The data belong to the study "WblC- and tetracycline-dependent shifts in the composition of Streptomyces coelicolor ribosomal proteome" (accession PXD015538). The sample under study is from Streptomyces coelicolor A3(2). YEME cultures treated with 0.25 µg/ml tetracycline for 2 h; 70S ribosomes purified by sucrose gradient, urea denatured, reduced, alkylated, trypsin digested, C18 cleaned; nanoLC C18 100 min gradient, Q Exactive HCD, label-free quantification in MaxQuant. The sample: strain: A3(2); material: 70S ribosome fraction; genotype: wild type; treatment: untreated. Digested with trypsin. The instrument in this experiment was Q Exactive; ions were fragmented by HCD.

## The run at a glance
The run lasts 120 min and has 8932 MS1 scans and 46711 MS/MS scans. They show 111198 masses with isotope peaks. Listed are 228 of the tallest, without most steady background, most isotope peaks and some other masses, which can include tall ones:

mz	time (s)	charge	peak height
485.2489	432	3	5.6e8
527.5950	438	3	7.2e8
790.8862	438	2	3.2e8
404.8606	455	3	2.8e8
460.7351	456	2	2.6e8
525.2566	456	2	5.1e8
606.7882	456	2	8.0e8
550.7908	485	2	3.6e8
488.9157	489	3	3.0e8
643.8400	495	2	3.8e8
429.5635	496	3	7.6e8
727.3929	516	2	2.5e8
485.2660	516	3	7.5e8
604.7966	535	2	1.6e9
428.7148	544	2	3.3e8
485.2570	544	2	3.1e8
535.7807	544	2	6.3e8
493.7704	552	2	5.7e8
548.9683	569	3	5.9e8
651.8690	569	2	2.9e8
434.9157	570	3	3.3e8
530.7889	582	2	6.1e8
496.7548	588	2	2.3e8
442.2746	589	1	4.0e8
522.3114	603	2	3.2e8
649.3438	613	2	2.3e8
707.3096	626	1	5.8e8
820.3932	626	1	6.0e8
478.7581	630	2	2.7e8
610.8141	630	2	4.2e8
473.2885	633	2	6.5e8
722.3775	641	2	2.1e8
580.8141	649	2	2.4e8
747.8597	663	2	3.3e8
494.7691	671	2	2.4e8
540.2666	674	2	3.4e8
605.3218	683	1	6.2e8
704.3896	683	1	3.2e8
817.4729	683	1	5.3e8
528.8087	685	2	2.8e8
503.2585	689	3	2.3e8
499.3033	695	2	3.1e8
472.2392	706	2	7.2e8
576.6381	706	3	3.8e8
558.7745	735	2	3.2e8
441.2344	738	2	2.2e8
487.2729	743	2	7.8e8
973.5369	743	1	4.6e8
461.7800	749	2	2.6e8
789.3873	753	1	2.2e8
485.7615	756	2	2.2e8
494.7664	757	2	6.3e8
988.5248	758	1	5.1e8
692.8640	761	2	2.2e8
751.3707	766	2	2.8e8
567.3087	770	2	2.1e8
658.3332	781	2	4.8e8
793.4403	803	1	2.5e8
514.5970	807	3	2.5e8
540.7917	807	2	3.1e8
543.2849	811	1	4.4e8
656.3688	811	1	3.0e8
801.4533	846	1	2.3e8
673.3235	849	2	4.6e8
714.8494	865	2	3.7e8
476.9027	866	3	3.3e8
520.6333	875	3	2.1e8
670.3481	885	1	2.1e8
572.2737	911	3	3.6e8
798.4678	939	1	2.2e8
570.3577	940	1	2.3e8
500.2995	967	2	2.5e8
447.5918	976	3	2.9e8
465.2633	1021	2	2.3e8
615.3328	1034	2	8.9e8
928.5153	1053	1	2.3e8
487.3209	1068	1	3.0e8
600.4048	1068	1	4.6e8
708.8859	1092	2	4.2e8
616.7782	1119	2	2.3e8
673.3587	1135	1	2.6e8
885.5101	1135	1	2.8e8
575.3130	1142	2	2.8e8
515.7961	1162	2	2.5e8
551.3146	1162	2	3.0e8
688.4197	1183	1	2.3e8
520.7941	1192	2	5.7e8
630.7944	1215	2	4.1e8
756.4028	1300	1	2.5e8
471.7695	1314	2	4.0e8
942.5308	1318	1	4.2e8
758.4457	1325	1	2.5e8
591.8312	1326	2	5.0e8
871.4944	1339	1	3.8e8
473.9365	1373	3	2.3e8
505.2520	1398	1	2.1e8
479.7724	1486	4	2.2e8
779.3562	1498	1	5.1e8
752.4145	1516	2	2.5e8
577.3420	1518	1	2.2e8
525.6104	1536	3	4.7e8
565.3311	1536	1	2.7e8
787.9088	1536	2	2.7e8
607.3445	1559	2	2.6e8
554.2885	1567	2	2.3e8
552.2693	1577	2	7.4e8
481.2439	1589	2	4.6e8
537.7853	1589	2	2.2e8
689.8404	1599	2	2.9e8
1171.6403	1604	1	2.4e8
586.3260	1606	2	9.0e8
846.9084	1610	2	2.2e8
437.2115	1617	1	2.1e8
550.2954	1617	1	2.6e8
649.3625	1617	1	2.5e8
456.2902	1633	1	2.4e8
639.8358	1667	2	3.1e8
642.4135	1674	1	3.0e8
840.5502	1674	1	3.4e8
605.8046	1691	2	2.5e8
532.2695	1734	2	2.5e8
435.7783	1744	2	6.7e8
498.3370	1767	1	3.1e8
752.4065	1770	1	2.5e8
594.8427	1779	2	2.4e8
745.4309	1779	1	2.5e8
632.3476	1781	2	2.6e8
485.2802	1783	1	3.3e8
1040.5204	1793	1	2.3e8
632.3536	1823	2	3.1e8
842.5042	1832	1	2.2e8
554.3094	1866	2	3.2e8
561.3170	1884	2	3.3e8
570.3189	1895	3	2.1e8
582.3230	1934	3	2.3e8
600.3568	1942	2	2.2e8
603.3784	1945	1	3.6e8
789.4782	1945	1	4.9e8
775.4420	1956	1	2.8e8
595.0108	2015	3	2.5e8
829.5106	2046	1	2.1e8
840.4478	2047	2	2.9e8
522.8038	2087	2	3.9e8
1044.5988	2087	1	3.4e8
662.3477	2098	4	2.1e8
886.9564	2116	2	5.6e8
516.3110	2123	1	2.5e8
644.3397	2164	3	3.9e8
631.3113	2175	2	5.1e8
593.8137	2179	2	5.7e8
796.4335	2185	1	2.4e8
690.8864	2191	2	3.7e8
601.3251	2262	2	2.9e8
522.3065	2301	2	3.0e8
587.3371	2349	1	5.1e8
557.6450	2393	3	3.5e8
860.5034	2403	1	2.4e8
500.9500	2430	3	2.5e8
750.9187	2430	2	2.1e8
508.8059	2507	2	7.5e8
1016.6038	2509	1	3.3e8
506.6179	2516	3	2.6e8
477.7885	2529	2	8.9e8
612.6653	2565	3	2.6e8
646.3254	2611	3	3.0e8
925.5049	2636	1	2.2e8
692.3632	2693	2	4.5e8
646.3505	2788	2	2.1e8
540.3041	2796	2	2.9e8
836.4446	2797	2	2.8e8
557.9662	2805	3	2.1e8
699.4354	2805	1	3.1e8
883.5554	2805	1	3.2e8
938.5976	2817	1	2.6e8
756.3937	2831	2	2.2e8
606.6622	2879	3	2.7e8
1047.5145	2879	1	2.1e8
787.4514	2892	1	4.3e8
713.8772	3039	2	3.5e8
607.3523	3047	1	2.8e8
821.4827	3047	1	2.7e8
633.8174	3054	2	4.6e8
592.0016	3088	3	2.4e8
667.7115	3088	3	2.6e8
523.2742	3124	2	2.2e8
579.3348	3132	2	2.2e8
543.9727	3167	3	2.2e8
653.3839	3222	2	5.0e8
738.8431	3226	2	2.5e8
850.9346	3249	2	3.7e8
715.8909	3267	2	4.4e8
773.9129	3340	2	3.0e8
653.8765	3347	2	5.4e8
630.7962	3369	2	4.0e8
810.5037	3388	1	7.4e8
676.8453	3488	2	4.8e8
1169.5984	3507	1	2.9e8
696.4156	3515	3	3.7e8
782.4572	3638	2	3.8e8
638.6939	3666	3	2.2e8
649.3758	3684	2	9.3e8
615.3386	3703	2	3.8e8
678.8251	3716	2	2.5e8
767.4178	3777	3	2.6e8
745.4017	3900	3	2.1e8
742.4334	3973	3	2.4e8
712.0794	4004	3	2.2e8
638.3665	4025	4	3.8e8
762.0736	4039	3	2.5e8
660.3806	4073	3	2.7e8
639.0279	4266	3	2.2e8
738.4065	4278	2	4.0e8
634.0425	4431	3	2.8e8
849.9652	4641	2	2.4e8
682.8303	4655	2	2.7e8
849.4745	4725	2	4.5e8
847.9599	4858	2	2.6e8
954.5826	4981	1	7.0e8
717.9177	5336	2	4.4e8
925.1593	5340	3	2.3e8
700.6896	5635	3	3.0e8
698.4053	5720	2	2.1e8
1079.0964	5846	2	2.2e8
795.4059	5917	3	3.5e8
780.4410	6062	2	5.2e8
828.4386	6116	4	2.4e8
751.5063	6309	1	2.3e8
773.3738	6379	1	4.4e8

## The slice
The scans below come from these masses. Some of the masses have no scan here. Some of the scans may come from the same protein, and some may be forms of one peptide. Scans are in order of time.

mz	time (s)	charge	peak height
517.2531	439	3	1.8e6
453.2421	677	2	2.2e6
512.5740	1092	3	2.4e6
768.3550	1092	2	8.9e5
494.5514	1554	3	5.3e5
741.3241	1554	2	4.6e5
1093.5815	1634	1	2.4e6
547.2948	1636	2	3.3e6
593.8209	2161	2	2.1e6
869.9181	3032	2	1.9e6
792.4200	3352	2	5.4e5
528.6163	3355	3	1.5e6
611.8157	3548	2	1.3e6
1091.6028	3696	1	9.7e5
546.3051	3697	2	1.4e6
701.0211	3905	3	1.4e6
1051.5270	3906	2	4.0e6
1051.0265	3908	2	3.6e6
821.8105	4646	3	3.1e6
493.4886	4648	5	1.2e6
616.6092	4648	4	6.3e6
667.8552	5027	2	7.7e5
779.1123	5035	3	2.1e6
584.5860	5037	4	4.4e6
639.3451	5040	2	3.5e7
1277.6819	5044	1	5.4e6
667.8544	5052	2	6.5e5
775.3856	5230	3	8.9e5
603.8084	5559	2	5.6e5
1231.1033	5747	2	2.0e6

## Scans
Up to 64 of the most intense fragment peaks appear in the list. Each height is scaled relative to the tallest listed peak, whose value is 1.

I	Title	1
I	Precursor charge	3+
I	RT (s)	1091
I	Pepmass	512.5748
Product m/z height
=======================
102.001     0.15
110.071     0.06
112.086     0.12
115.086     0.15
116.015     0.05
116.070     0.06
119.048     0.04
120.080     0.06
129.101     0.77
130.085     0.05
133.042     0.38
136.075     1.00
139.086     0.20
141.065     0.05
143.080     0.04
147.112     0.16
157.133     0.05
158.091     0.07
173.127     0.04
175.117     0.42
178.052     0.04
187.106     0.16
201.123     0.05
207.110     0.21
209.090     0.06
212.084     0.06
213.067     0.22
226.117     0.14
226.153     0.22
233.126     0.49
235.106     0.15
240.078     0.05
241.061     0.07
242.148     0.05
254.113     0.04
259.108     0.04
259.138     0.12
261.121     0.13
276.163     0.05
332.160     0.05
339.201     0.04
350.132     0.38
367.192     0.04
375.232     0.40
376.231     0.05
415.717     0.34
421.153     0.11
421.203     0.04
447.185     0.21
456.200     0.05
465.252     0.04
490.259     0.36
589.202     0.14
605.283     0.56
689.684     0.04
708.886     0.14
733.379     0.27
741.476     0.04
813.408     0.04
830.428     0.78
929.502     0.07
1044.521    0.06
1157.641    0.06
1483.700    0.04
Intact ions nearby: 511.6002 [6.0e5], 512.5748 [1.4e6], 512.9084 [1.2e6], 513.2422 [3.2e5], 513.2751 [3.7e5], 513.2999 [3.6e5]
Putative peptide: C(cam)PYADVPKDDVTR - 99%
Source protein: Oligopeptide ABC transporter ATP-binding protein (SCO5479, O86574)
Labelled peaks: 136.075 = imm(Y) | 830.428 = y7 | 605.283 = y5 | 233.126 = int(PY-CO) | 175.117 = y1 | 375.232 = y3 | 133.042 = a1 | 350.132 = int(YAD) | 490.259 = y4 | 415.717 = y7^2 | 733.379 = y6 | 226.153 = int(PK) | 447.185 = int(PYAD) | 207.110 = int(YA-CO) | 235.106 = int(YA) | 589.202 = b5-H2O | 261.121 = int(PY) | 112.086 = imm(R-NH3) | 259.138 = y2-NH3 | 421.153 = b3 | 158.091 = y1-NH3 | 929.502 = y8 | 1044.521 = y9 | 240.078 = b2-H2O | 332.160 = int(PYA) | 276.163 = y2 | 201.123 = int(VT) | 813.408 = y7-NH3 | 173.127 = int(VT-CO) | 367.192 = y6^2 | 465.252 = y8^2

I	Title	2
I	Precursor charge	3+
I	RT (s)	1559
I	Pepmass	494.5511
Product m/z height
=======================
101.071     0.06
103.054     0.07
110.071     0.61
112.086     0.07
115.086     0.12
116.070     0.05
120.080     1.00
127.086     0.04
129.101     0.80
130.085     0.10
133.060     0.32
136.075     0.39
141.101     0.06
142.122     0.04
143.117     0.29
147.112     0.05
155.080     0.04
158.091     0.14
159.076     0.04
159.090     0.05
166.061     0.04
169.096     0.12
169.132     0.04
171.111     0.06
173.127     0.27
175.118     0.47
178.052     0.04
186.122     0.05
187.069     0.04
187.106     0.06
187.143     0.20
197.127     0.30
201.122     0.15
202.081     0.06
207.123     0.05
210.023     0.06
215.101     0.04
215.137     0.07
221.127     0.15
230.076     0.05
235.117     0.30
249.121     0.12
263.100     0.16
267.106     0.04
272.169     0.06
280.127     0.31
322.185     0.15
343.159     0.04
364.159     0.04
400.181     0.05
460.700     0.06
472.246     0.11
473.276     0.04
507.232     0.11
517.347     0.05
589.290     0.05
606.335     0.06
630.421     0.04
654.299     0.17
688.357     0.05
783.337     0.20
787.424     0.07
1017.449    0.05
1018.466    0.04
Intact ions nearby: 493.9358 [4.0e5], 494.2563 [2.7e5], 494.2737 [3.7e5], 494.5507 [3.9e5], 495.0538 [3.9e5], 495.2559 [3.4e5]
Putative peptide: VDSYPHEFSGGMR - 99%
Source protein: Oligopeptide ABC transporter ATP-binding protein (SCO5479, O86574)
Labelled peaks: 120.080 = imm(F) | 110.071 = imm(H) | 175.118 = y1 | 136.075 = imm(Y) | 783.337 = y7 | 654.299 = y6 | 158.091 = y1-NH3 | 507.232 = y5 | 112.086 = imm(R-NH3) | 460.700 = y8^2 | 202.081 = int(SGG) | 187.106 = a2 | 1017.449 = y9 | 215.101 = b2 | 364.159 = int(PHE)

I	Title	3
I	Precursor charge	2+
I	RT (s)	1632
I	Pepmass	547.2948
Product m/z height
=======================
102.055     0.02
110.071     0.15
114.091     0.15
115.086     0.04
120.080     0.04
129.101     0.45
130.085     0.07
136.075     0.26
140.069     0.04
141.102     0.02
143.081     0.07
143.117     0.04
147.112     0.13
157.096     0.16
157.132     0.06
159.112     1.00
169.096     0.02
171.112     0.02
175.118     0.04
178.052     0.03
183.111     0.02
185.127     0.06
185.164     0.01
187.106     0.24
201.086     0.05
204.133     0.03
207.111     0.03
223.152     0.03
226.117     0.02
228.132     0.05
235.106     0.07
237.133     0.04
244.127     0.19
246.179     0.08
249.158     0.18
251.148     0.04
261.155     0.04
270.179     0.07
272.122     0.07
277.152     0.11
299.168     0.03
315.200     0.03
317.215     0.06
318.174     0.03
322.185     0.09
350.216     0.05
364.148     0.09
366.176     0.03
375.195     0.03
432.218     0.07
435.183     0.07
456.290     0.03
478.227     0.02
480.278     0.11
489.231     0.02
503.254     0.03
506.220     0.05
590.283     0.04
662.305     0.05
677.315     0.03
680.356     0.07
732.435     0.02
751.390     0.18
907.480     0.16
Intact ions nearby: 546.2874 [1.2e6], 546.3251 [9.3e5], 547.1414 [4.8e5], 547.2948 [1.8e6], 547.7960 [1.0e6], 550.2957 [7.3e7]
Putative peptide: SVGVAAEYAVK - 99%
Source protein: Heparin-binding hemagglutinin (SCO4199, Q9FCH0)
Labelled peaks: 159.112 = a2 | 129.101 = y1-H2O | 136.075 = imm(Y) | 187.106 = b2 | 244.127 = b3 | 751.390 = y7 | 907.480 = y9 | 147.112 = y1 | 480.278 = y4 | 364.148 = int(AEY) | 246.179 = y2 | 130.085 = y1-NH3 | 435.183 = int(AAEY) | 680.356 = y6 | 143.081 = int(AA) | 235.106 = int(YA) | 272.122 = int(AAE) | 317.215 = y3 | 228.132 = int(GVA) | 201.086 = int(AE) | 115.086 = int(AA-CO) | 143.117 = int(VA-CO) | 207.111 = int(YA-CO) | 299.168 = int(GVAA) | 169.096 = b2-H2O | 171.112 = int(VA) | 102.055 = imm(E) | 226.117 = b3-H2O
Further peaks fit a co-eluting peptide: GVIVHLDQPSSAGGGGGK [z=3] - 157.096 = b2 | 204.133 = y2 | 261.155 = y3 | 270.179 = b3 | 318.174 = y4 | 375.195 = y5 | 432.218 = y6 | 503.254 = y7 | 590.283 = y8 | 677.315 = y9

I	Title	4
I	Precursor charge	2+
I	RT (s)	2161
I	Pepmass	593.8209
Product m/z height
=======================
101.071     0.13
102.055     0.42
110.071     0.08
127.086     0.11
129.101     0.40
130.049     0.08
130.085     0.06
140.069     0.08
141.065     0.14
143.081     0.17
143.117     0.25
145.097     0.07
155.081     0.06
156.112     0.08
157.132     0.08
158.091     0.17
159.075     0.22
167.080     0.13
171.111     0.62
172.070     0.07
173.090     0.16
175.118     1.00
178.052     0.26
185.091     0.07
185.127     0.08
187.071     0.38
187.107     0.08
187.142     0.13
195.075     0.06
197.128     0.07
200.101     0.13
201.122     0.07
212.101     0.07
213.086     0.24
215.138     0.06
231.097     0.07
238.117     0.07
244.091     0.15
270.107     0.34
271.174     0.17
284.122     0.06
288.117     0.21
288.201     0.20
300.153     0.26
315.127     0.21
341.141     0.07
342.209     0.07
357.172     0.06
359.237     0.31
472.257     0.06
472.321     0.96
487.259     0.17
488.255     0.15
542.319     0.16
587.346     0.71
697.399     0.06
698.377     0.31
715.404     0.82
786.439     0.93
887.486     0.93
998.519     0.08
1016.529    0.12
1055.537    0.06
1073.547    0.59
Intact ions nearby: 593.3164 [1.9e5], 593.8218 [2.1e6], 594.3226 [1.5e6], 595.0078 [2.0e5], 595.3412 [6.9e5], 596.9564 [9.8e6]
Putative peptide: LGETAQDLALR - 99%
Source protein: Heparin-binding hemagglutinin (SCO4199, Q9FCH0)
Labelled peaks: 175.118 = y1 | 472.321 = y4 | 887.486 = y8 | 786.439 = y7 | 715.404 = y6 | 587.346 = y5 | 171.111 = b2 | 1073.547 = y10 | 102.055 = imm(E) | 187.071 = int(GE) | 270.107 = int(GET-H2O) | 359.237 = y3 | 698.377 = y6-NH3 | 300.153 = b3 | 143.117 = a2 | 213.086 = int(ET-H2O) | 159.075 = int(GE-CO) | 288.117 = int(GET) | 315.127 = int(AQD) | 288.201 = y2 | 271.174 = y2-NH3 | 158.091 = y1-NH3 | 173.090 = int(TA) | 244.091 = int(QD) | 101.071 = imm(Q) | 200.101 = int(AQ) | 1016.529 = y9 | 157.132 = int(LA-CO) | 185.127 = int(LA) | 998.519 = y9-H2O | 145.097 = int(TA-CO) | 342.209 = y3-NH3 | 231.097 = int(ET) | 357.172 = int(QDL) | 1055.537 = y10-H2O | 697.399 = y6-H2O | 155.081 = int(TA-H2O)

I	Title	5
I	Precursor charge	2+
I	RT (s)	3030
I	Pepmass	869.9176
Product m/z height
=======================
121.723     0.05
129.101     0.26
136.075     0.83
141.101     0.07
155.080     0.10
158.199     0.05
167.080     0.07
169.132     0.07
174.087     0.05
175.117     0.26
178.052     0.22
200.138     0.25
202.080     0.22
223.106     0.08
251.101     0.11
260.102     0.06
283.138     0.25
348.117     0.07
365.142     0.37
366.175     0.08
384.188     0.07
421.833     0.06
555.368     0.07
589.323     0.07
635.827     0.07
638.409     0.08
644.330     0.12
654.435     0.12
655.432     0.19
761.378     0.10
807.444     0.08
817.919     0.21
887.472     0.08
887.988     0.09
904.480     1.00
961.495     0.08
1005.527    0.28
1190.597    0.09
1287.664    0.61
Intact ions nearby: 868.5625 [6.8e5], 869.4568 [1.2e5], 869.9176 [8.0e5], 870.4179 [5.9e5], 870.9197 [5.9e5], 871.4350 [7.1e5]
Putative peptide: NSYSPGQTPAFELTAR - 99%
Source protein: Uncharacterized protein (SCO3353, Q9X8L7)
Labelled peaks: 904.480 = y8 | 136.075 = imm(Y) | 1287.664 = y12 | 365.142 = b3 | 1005.527 = y9 | 175.117 = y1 | 283.138 = int(PGQ) | 202.080 = b2 | 644.330 = y12^2 | 251.101 = int(SY) | 155.080 = int(PG) | 1190.597 = y11 | 223.106 = int(SY-CO) | 589.323 = y5 | 348.117 = b3-NH3 | 174.087 = a2

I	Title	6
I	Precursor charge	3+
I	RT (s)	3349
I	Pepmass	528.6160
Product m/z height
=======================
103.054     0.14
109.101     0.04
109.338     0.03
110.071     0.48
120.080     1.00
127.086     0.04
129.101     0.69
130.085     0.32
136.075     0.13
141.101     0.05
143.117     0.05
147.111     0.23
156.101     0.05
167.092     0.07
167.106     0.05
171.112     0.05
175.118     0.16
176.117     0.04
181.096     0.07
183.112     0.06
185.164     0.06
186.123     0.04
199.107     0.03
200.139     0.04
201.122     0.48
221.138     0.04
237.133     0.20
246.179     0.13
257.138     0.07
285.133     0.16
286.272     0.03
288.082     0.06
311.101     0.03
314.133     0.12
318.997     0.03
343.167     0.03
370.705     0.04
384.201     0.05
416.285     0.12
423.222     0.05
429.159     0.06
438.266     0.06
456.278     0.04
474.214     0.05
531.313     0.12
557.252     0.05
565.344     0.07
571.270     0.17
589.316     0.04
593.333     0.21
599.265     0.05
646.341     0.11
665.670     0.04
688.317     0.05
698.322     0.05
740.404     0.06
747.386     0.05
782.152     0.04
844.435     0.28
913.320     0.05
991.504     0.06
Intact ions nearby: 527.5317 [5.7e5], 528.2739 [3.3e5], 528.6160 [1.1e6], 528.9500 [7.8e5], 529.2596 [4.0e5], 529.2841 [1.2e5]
Putative peptide: DLKVHFPTDDGLVK - 99%
Source protein: Oligopeptide ABC transporter ATP-binding protein (SCO5479, O86574)
Labelled peaks: 120.080 = imm(F) | 129.101 = y1-H2O | 110.071 = imm(H) | 201.122 = a2 | 130.085 = y1-NH3 | 844.435 = y8 | 147.111 = y1 | 593.333 = b5 | 237.133 = int(VH) | 285.133 = int(HF) | 246.179 = y2 | 531.313 = y5 | 314.133 = int(PTD) | 416.285 = y4 | 646.341 = y6 | 257.138 = int(HF-CO) | 181.096 = int(PT-H2O) | 565.344 = a5 | 740.404 = b6 | 438.266 = b4-H2O | 991.504 = y9 | 288.082 = int(DDG) | 429.159 = int(PTDD) | 171.112 = int(GL) | 599.265 = int(PTDDGL) | 384.201 = int(VHF) | 143.117 = int(GL-CO) | 747.386 = y7 | 370.705 = b6^2 | 456.278 = b4 | 199.107 = int(PT)

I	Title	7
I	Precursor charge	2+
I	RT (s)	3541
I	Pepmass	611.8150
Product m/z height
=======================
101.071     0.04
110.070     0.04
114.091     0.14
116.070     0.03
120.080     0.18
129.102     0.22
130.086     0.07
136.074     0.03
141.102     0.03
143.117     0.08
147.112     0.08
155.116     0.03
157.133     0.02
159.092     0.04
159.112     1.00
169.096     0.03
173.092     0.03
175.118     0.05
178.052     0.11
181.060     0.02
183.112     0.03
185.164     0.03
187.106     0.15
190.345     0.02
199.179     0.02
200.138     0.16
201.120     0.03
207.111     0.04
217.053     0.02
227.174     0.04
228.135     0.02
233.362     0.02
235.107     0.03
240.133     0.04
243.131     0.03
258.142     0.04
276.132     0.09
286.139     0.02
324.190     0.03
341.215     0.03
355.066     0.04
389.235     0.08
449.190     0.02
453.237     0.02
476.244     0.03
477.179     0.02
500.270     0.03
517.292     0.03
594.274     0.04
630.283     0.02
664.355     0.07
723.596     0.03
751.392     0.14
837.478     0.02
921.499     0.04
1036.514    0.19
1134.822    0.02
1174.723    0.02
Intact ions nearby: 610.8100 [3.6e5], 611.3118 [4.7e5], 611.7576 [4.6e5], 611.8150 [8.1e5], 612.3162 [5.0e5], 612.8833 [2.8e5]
Putative peptide: SVDGLSFQLEK - 99%
Source protein: Oligopeptide ABC transporter ATP-binding protein (SCO5479, O86574)
Labelled peaks: 159.112 = a2 | 129.102 = y1-H2O | 1036.514 = y9 | 120.080 = imm(F) | 187.106 = b2 | 751.392 = y6 | 276.132 = int(FQ) | 147.112 = y1 | 389.235 = y3 | 130.086 = y1-NH3 | 664.355 = y5 | 921.499 = y8 | 207.111 = int(SF-CO) | 101.071 = imm(Q) | 258.142 = y2-H2O | 183.112 = int(LS-H2O) | 243.131 = int(LE) | 201.120 = int(LS) | 500.270 = y4-NH3 | 235.107 = int(SF) | 169.096 = b2-H2O | 517.292 = y4 | 476.244 = int(LSFQ) | 286.139 = int(DGL)

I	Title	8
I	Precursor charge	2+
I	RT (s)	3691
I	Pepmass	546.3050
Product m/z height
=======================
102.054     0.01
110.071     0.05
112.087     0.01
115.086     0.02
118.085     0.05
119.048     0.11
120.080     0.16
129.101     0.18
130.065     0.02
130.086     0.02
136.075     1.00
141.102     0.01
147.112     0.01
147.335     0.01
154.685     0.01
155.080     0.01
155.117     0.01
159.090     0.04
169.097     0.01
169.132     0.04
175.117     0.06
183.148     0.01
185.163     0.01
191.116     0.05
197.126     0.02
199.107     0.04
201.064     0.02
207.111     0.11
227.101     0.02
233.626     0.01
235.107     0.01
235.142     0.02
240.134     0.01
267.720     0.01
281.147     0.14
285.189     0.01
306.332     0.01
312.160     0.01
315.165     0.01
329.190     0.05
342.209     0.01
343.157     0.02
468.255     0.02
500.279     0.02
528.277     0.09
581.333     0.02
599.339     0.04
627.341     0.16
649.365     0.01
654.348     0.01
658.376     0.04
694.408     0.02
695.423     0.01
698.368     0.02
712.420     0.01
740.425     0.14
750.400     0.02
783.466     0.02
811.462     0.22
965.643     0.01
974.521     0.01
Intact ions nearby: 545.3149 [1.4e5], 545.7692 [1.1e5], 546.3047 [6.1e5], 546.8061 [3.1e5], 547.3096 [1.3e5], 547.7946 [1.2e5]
Putative peptide: KGVGGEVLAYV - 99%
Source protein: Small ribosomal subunit protein uS8 (rpsH, P49399)
Labelled peaks: 136.075 = imm(Y) | 811.462 = b9 | 627.341 = b7 | 281.147 = y2 | 740.425 = b8 | 207.111 = int(AY-CO) | 528.277 = b6 | 118.085 = y1 | 191.116 = b5-H2O^2 | 783.466 = a9 | 750.400 = y7 | 500.279 = a6 | 343.157 = int(VGGE) | 102.054 = imm(E) | 974.521 = b10 | 285.189 = b3 | 235.107 = int(AY) | 169.097 = b2-NH3 | 342.209 = b4

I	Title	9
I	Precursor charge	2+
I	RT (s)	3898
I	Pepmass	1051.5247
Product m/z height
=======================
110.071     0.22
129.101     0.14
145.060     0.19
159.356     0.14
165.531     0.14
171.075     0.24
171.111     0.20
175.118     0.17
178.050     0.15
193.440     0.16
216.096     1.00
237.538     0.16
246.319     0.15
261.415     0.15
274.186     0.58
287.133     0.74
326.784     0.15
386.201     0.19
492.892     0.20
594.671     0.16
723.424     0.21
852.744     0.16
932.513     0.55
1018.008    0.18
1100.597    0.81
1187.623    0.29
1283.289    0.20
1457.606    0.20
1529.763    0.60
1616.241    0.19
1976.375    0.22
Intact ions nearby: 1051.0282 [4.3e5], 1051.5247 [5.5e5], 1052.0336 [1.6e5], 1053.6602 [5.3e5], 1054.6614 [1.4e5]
Putative peptide: SGAAVGEPTGSSPAPTAFLEVR at M+1 - 90%
Source protein: Oligopeptide ABC transporter ATP-binding protein (SCO5479, O86574)
Labelled peaks: 216.096 = b3 | 1100.597 = y10 | 287.133 = b4 | 274.186 = y2 | 932.513 = y8 | 1187.623 = y11 | 171.111 = int(AV) | 145.060 = b2 | 386.201 = b5 | 175.118 = y1

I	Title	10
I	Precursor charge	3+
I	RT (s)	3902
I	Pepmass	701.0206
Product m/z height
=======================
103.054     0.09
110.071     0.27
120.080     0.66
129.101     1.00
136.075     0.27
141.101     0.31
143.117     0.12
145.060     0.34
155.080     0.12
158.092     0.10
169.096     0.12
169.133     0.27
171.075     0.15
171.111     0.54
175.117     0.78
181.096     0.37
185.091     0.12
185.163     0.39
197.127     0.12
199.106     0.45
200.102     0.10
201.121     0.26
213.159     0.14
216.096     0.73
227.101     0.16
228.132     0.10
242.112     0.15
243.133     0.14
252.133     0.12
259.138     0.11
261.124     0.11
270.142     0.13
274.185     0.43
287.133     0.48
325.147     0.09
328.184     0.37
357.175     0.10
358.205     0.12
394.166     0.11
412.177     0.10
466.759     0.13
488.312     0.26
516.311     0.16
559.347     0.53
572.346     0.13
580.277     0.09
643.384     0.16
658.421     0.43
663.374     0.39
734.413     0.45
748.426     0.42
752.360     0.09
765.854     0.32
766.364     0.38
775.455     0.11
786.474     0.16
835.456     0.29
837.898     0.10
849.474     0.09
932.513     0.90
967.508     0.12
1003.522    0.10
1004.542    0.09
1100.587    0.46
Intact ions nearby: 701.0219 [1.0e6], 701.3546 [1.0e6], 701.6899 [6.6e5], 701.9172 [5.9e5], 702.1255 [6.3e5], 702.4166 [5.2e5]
Putative peptide: SGAAVGEPTGSSPAPTAFLEVR - 90%
Source protein: Oligopeptide ABC transporter ATP-binding protein (SCO5479, O86574)
Labelled peaks: 932.513 = y8 | 175.117 = y1 | 216.096 = b3 | 120.080 = imm(F) | 287.133 = b4 | 734.413 = y6 | 274.185 = y2 | 663.374 = y5 | 145.060 = b2 | 835.456 = y7 | 516.311 = y4 | 466.759 = y8^2 | 270.142 = int(APT) | 252.133 = int(APT-H2O) | 259.138 = a4 | 357.175 = int(AVGE) | 158.092 = y1-NH3 | 200.102 = int(GAA) | 228.132 = int(AVG)
Further peaks fit a co-eluting peptide: VIDLLTPYVKGGK [z=2] - 213.159 = b2 | 328.184 = b3 | 488.312 = y5 | 748.426 = y7 | 849.474 = y8

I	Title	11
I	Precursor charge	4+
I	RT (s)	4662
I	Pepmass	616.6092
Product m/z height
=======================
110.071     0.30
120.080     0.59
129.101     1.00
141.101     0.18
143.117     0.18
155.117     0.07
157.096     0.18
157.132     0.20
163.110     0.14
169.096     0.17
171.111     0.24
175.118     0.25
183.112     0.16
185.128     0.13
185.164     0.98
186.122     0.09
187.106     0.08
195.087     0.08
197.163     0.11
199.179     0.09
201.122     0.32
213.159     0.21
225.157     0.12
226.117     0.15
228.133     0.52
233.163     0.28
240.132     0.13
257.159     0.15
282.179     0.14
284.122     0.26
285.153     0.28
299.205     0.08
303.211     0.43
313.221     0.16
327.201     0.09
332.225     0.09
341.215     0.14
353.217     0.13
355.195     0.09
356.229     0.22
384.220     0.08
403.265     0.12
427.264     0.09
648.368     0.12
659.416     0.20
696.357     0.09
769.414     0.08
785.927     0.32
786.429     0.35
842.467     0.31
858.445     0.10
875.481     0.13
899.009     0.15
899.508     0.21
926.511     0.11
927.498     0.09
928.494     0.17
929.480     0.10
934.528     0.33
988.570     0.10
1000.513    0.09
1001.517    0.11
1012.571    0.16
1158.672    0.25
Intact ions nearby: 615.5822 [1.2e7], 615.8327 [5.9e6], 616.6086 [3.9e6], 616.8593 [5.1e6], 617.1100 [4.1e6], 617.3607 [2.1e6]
Putative peptide: VLGGLGVAIISTSHGLLTDKQAGKK - 99%
Source protein: Small ribosomal subunit protein uS8 (rpsH, P49399)
Labelled peaks: 129.101 = y1-H2O | 185.164 = a2 | 228.133 = int(LGG) | 786.429 = y15^2 iso1 | 934.528 = y18^2 | 785.927 = y15^2 | 842.467 = y16^2 | 110.071 = imm(H) | 285.153 = int(GGLG) | 1158.672 = y11 | 213.159 = b2 | 899.508 = y17^2 iso1 | 659.416 = y6 | 1012.571 = y20^2 | 899.009 = y17^2 | 257.159 = int(AGK) | 341.215 = int(LGGL) | 875.481 = y8 | 648.368 = y12^2 | 403.265 = y4 | 988.570 = y9 | 327.201 = b4 | 332.225 = y3 | 299.205 = a4

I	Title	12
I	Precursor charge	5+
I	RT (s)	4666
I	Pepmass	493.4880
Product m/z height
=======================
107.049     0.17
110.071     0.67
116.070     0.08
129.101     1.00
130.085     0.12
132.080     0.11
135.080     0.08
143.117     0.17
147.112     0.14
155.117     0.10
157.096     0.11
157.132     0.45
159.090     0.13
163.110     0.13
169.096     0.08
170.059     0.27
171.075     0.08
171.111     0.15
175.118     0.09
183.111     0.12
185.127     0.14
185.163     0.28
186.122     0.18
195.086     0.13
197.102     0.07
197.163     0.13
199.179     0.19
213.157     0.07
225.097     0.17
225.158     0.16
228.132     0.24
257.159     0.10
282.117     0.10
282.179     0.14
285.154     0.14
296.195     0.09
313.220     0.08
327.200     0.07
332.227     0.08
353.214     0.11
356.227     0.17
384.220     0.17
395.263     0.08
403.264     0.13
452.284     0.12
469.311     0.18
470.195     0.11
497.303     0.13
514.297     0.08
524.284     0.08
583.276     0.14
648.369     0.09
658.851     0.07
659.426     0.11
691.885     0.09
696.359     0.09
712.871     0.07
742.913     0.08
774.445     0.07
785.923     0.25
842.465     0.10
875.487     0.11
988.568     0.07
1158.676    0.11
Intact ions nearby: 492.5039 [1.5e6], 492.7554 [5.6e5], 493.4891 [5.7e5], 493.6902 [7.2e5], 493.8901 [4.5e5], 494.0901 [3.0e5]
The same neutral mass as scan 11, at another charge and at about the same time. The peaks in common include that scan's y3, y4, y8, y9, y11, y12^2, y15^2 and y16^2.
Putative peptide: VLGGLGVAIISTSHGLLTDKQAGKK - 99%
Source protein: Small ribosomal subunit protein uS8 (rpsH, P49399)
Labelled peaks: 129.101 = y1-H2O | 110.071 = imm(H) | 185.163 = a2 | 785.923 = y15^2 | 228.132 = int(LGG) | 469.311 = a6 | 285.154 = int(GGLG) | 147.112 = y1 | 497.303 = b6 | 403.264 = y4 | 130.085 = y1-NH3 | 875.487 = y8 | 1158.676 = y11 | 842.465 = y16^2 | 282.117 = int(SHG) | 257.159 = int(AGK) | 691.885 = y13^2 | 648.369 = y12^2 | 514.297 = y5-NH3 | 524.284 = y15^3 | 332.227 = y3 | 774.445 = y7 | 213.157 = b2 | 988.568 = y9 | 327.200 = b4

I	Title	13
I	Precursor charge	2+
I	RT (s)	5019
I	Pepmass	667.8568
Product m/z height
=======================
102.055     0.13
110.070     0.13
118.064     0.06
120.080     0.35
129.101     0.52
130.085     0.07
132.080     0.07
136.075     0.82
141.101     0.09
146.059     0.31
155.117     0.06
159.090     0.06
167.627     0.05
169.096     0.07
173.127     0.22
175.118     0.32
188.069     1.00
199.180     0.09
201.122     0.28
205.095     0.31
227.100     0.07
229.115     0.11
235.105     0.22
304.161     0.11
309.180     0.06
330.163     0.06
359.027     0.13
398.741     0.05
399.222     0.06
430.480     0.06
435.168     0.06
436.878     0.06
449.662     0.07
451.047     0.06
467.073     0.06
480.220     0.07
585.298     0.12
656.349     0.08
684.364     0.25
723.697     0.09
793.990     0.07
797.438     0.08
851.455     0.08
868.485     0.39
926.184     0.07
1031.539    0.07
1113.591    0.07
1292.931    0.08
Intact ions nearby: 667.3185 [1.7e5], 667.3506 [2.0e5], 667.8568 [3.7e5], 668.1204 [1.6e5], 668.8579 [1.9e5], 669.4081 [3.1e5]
Putative peptide: (cam)-KGVGGEVLAYVW - 35% / KGVGGE(cam)VLAYVW - 30% / K(cam)GVGGEVLAYVW - 10% / something else - 25%
The doubt is over which residue is modified.
Source protein: Small ribosomal subunit protein uS8 (rpsH, P49399), if the peptide is right
Labelled peaks, taking the likeliest candidate: 136.075 = imm(Y) | 868.485 = b9 | 205.095 = y1 | 684.364 = b7 | 102.055 = imm(E) | 585.298 = b6 | 304.161 = y2 | 851.455 = b9-NH3 | 797.438 = b8 | 1113.591 = b11-NH3 | 1031.539 = b10 | 159.090 = imm(W) | 399.222 = b8^2

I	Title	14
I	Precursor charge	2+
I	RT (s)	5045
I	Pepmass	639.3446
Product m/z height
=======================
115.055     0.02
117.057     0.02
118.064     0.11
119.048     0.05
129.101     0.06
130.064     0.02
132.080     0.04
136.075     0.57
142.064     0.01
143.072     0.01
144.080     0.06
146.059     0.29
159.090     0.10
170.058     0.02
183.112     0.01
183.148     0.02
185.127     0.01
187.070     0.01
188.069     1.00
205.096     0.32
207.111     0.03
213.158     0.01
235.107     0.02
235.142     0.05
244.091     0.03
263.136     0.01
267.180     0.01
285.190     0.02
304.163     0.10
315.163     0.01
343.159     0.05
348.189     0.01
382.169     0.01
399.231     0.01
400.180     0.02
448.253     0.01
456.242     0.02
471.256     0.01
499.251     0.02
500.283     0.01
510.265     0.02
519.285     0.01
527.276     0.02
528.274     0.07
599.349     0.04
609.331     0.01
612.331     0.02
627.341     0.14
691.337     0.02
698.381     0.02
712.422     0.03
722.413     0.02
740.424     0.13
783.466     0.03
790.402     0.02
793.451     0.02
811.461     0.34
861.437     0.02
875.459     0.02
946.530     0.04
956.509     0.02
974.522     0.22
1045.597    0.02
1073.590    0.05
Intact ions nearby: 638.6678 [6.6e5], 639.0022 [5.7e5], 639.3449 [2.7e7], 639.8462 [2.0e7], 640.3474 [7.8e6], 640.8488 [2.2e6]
Relative to scan 8, this peptide measures about 186.08 Da heavier. Recurring here: that scan's b3, b6, b7, b8, b9 and b10. Moved by the same mass: scan 8's y1 to 304.163 (y2 here).
Putative peptide: KGVGGEVLAYVW - 99%
Source protein: Small ribosomal subunit protein uS8 (rpsH, P49399)
Labelled peaks: 136.075 = imm(Y) | 811.461 = b9 | 205.096 = y1 | 974.522 = b10 | 627.341 = b7 | 740.424 = b8 | 304.163 = y2 | 159.090 = imm(W) | 528.274 = b6 | 1073.590 = b11 | 235.142 = int(YV-CO) | 343.159 = int(VGGE) | 599.349 = a7 | 946.530 = a10 | 244.091 = int(GGE) | 207.111 = int(AY-CO) | 783.466 = a9 | 235.107 = int(AY) | 285.190 = b3 | 510.265 = b6-H2O | 793.451 = b9-H2O | 956.509 = b10-H2O | 1045.597 = a11 | 861.437 = y7-H2O | 722.413 = b8-H2O | 263.136 = int(YV) | 267.180 = b3-H2O | 609.331 = b7-H2O | 399.231 = b5 | 213.158 = int(VL) | 348.189 = int(LAY) | 185.127 = int(LA) | 187.070 = int(GE)

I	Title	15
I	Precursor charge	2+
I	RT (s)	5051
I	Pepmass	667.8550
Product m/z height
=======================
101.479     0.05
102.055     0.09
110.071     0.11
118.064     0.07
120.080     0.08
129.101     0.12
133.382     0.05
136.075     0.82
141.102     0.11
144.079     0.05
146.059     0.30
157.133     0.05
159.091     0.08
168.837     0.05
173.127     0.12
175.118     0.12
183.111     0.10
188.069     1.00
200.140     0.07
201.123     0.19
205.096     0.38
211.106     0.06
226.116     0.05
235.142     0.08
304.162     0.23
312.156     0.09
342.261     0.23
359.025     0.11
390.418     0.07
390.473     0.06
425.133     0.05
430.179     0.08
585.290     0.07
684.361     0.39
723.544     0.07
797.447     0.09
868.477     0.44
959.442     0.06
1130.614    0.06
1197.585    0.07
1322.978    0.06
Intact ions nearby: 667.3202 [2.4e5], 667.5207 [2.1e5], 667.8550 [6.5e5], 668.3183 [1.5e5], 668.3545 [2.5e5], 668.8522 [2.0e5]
Compared with scan 14, the neutral mass is about 57.02 Da heavier. Shared peaks include that scan's y1 and y2. Moved by the same mass: that scan's b6 to 585.290, b7 to 684.361, b8 to 797.447, b9 to 868.477, b11 to 1130.614.
Putative peptide: (cam)-KGVGGEVLAYVW - 55% / K(cam)GVGGEVLAYVW - 10% / KGVGGE(cam)VLAYVW - 5% / something else - 30%
The doubt is over which residue is modified.
Source protein: Small ribosomal subunit protein uS8 (rpsH, P49399), if the peptide is right
Labelled peaks, taking the likeliest candidate: 136.075 = imm(Y) | 868.477 = b9 | 684.361 = b7 | 205.096 = y1 | 304.162 = y2 | 797.447 = b8 | 102.055 = imm(E) | 159.091 = imm(W) | 585.290 = b6 | 1130.614 = b11 | 226.116 = b2-NH3

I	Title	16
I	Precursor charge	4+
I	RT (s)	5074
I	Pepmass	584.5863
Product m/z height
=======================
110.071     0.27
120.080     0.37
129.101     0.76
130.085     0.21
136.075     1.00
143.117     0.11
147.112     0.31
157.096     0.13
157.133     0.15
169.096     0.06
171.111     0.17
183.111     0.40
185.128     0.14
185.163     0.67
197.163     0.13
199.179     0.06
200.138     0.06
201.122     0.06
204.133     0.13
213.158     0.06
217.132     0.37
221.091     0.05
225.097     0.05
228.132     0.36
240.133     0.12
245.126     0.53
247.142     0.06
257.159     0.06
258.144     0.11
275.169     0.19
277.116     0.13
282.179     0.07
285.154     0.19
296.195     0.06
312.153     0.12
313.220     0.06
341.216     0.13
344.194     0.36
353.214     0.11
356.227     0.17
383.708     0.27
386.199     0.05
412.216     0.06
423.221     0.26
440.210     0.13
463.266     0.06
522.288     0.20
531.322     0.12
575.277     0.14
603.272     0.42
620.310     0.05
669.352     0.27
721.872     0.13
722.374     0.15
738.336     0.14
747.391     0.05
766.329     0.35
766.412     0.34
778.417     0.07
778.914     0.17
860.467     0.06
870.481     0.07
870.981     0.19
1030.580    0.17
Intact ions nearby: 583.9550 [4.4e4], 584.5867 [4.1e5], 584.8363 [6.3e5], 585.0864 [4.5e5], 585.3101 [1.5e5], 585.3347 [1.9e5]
Against scan 12, the neutral mass is about 128.09 Da lighter. The peaks in common include scan 12's b2 and y1. Moved by the same mass, divided by the ion's charge: scan 12's y3 to 204.133 (y2 here), y4 to 275.169 (y3 here), y8 to 747.391 (y7 here), y11 to 1030.580 (y10 here), y15^2 to 721.872 (y14^2 here).
Putative peptide: VLGGLGVAIISTSHGLLTDKQAGK - 90%
Source protein: Small ribosomal subunit protein uS8 (rpsH, P49399)
Labelled peaks: 129.101 = y1-H2O | 185.163 = a2 | 344.194 = y10^3 | 228.132 = int(LGG) | 147.112 = y1 | 110.071 = imm(H) | 669.352 = y13-H2O^2 | 130.085 = y1-NH3 | 285.154 = int(GGLG) | 275.169 = y3 | 1030.580 = y10 | 722.374 = y14^2 iso1 | 721.872 = y14^2 | 341.216 = int(LGGL) | 204.133 = y2 | 531.322 = y5 | 258.144 = y3-NH3 | 870.481 = y17^2 | 778.417 = y15^2 | 257.159 = y3-H2O | 213.158 = b2 | 747.391 = y7 | 386.199 = y4-NH3

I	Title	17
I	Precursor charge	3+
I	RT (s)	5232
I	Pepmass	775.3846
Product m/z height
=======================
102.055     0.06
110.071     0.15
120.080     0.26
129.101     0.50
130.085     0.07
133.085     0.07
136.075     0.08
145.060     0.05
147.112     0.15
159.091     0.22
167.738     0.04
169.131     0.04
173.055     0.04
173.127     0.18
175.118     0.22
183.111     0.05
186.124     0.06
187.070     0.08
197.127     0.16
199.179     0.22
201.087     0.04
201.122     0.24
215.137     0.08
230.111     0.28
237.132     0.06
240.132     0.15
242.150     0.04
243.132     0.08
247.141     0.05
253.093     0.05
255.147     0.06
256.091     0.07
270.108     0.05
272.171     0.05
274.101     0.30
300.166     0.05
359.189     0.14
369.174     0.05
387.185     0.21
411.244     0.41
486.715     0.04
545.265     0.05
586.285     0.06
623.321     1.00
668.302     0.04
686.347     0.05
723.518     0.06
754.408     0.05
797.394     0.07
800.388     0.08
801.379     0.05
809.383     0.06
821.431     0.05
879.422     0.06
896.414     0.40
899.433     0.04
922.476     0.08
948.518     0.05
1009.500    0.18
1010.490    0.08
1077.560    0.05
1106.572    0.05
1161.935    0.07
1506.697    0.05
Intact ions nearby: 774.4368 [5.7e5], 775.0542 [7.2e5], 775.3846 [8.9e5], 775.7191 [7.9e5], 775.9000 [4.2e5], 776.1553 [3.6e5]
Putative peptide: ISGEIWLDGTELLSADPDHVR at M+1 - 90%
Source protein: Oligopeptide ABC transporter ATP-binding protein (SCO5479, O86574)
Labelled peaks: 623.321 = y5 | 411.244 = y3 | 896.414 = y8 | 274.101 = int(SGE) | 201.122 = b2 | 159.091 = imm(W) | 175.118 = y1 | 387.185 = b4 | 1009.500 = y9 | 173.127 = a2 | 110.071 = imm(H) | 240.132 = b3-H2O | 359.189 = a4 | 187.070 = int(GE) | 215.137 = int(EI-CO) | 243.132 = int(EI) | 256.091 = int(SGE-H2O) | 809.383 = y7 | 102.055 = imm(E) | 237.132 = int(HV) | 300.166 = int(IW) | 1506.697 = y14-H2O | 253.093 = int(DH) | 369.174 = b4-H2O | 145.060 = int(SG) | 183.111 = b2-H2O | 686.347 = b6 | 173.055 = int(DG)

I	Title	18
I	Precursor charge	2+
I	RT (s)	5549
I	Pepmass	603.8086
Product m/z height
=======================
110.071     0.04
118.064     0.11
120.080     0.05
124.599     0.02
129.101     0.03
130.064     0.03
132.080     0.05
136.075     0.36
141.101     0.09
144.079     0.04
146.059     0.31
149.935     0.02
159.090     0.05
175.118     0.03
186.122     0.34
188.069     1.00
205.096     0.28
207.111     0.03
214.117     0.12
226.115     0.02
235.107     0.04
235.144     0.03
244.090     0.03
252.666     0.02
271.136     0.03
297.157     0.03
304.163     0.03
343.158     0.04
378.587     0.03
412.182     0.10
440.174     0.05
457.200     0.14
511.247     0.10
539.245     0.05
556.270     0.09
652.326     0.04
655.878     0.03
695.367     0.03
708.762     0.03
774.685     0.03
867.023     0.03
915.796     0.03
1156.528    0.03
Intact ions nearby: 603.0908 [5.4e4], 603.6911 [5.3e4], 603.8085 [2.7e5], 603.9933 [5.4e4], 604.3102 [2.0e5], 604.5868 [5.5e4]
Relative to scan 14, the neutral mass is about 71.07 Da lighter. Recurring here: scan 14's y1 and y2. Moved by the same mass: scan 14's b3 to 214.117 (b2 here), b6 to 457.200 (b5 here), b7 to 556.270 (b6 here).
Putative peptide: (cam)-GVGGEVLAYVW - 70% / something else - 30%
Source protein: Small ribosomal subunit protein uS8 (rpsH, P49399), if the peptide is right
Labelled peaks: 136.075 = imm(Y) | 186.122 = a2 | 205.096 = y1 | 457.200 = b5 | 214.117 = b2 | 556.270 = b6 | 159.090 = imm(W) | 343.158 = int(VGGE) | 271.136 = b3 | 304.163 = y2 | 244.090 = int(GGE)

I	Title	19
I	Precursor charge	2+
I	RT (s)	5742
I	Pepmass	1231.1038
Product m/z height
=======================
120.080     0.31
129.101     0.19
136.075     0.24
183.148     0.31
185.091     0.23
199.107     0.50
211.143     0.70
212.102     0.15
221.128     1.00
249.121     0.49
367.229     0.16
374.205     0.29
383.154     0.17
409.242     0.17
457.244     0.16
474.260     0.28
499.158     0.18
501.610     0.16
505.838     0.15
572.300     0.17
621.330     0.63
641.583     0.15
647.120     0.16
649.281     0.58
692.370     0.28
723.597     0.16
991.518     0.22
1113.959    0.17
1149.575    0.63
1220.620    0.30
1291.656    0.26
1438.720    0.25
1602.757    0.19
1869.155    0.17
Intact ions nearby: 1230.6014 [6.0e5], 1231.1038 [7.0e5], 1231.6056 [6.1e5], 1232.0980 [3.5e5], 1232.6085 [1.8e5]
Putative peptide: TFSDPTPLYFAAGTADLAFQQAK at M+1 - 90%
Source protein: Heparin-binding hemagglutinin (SCO4199, Q9FCH0)
Labelled peaks: 221.128 = a2 | 211.143 = int(PL) | 621.330 = y5 | 1149.575 = y11 | 649.281 = b6 | 199.107 = int(PT) | 249.121 = b2 | 183.148 = int(PL-CO) | 120.080 = imm(F) | 1220.620 = y12 | 374.205 = int(PLY) | 474.260 = y4 | 692.370 = y6 | 1291.656 = y13 | 1438.720 = y14 | 136.075 = imm(Y) | 991.518 = y9 | 129.101 = y1-H2O | 572.300 = int(PTPLY) | 409.242 = int(PTPL) | 457.244 = y4-NH3

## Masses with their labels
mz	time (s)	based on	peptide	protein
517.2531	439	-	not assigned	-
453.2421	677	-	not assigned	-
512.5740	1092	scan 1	C(cam)PYADVPKDDVTR	Oligopeptide ABC transporter ATP-binding protein (O86574)
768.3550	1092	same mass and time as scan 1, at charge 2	C(cam)PYADVPKDDVTR	Oligopeptide ABC transporter ATP-binding protein (O86574)
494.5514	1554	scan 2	VDSYPHEFSGGMR	Oligopeptide ABC transporter ATP-binding protein (O86574)
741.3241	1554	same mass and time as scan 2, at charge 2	VDSYPHEFSGGMR	Oligopeptide ABC transporter ATP-binding protein (O86574)
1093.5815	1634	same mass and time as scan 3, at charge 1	SVGVAAEYAVK	Heparin-binding hemagglutinin (Q9FCH0)
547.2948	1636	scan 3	SVGVAAEYAVK	Heparin-binding hemagglutinin (Q9FCH0)
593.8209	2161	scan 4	LGETAQDLALR	Heparin-binding hemagglutinin (Q9FCH0)
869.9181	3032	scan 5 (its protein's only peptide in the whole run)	NSYSPGQTPAFELTAR	Uncharacterized protein (Q9X8L7) (rests on one peptide)
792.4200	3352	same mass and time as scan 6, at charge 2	DLKVHFPTDDGLVK	Oligopeptide ABC transporter ATP-binding protein (O86574)
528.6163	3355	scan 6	DLKVHFPTDDGLVK	Oligopeptide ABC transporter ATP-binding protein (O86574)
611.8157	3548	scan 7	SVDGLSFQLEK	Oligopeptide ABC transporter ATP-binding protein (O86574)
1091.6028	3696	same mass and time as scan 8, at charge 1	KGVGGEVLAYV	rpsH
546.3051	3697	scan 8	KGVGGEVLAYV	rpsH
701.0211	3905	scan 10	SGAAVGEPTGSSPAPTAFLEVR	Oligopeptide ABC transporter ATP-binding protein (O86574)
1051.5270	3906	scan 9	SGAAVGEPTGSSPAPTAFLEVR at M+1	Oligopeptide ABC transporter ATP-binding protein (O86574)
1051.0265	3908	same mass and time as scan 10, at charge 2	SGAAVGEPTGSSPAPTAFLEVR	Oligopeptide ABC transporter ATP-binding protein (O86574)
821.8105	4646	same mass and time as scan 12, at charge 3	VLGGLGVAIISTSHGLLTDKQAGKK	rpsH
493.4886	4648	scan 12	VLGGLGVAIISTSHGLLTDKQAGKK	rpsH
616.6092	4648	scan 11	VLGGLGVAIISTSHGLLTDKQAGKK	rpsH
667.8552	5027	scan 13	(cam)-KGVGGEVLAYVW (only a guess)	rpsH, if the peptide is right
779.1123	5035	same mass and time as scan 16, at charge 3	VLGGLGVAIISTSHGLLTDKQAGK	rpsH
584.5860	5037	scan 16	VLGGLGVAIISTSHGLLTDKQAGK	rpsH
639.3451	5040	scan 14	KGVGGEVLAYVW	rpsH
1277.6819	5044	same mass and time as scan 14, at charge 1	KGVGGEVLAYVW	rpsH
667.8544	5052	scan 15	(cam)-KGVGGEVLAYVW (uncertain)	rpsH, if the peptide is right
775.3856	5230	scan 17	ISGEIWLDGTELLSADPDHVR at M+1	Oligopeptide ABC transporter ATP-binding protein (O86574)
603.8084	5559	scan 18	(cam)-GVGGEVLAYVW (uncertain)	rpsH, if the peptide is right
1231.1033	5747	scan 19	TFSDPTPLYFAAGTADLAFQQAK at M+1	Heparin-binding hemagglutinin (Q9FCH0)

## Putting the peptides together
- Scans 1, 2, 6, 7, 9, 10 and 17: 6 peptides of Oligopeptide ABC transporter ATP-binding protein (SCO5479, O86574). These scans cover residues 7-53, 90-110, 173-185 and 317-329 of its 365 residues.
- Scans 3, 4 and 19: 3 peptides of Heparin-binding hemagglutinin (SCO4199, Q9FCH0). These scans cover residues 10-32 and 93-114 of its 213 residues.
- Scans 8, 11, 12, 14 and 16: 4 peptides of Small ribosomal subunit protein uS8 (rpsH, P49399). These scans cover residues 97-132 of its 132 residues. Scans 13, 15 and 18 may belong here too.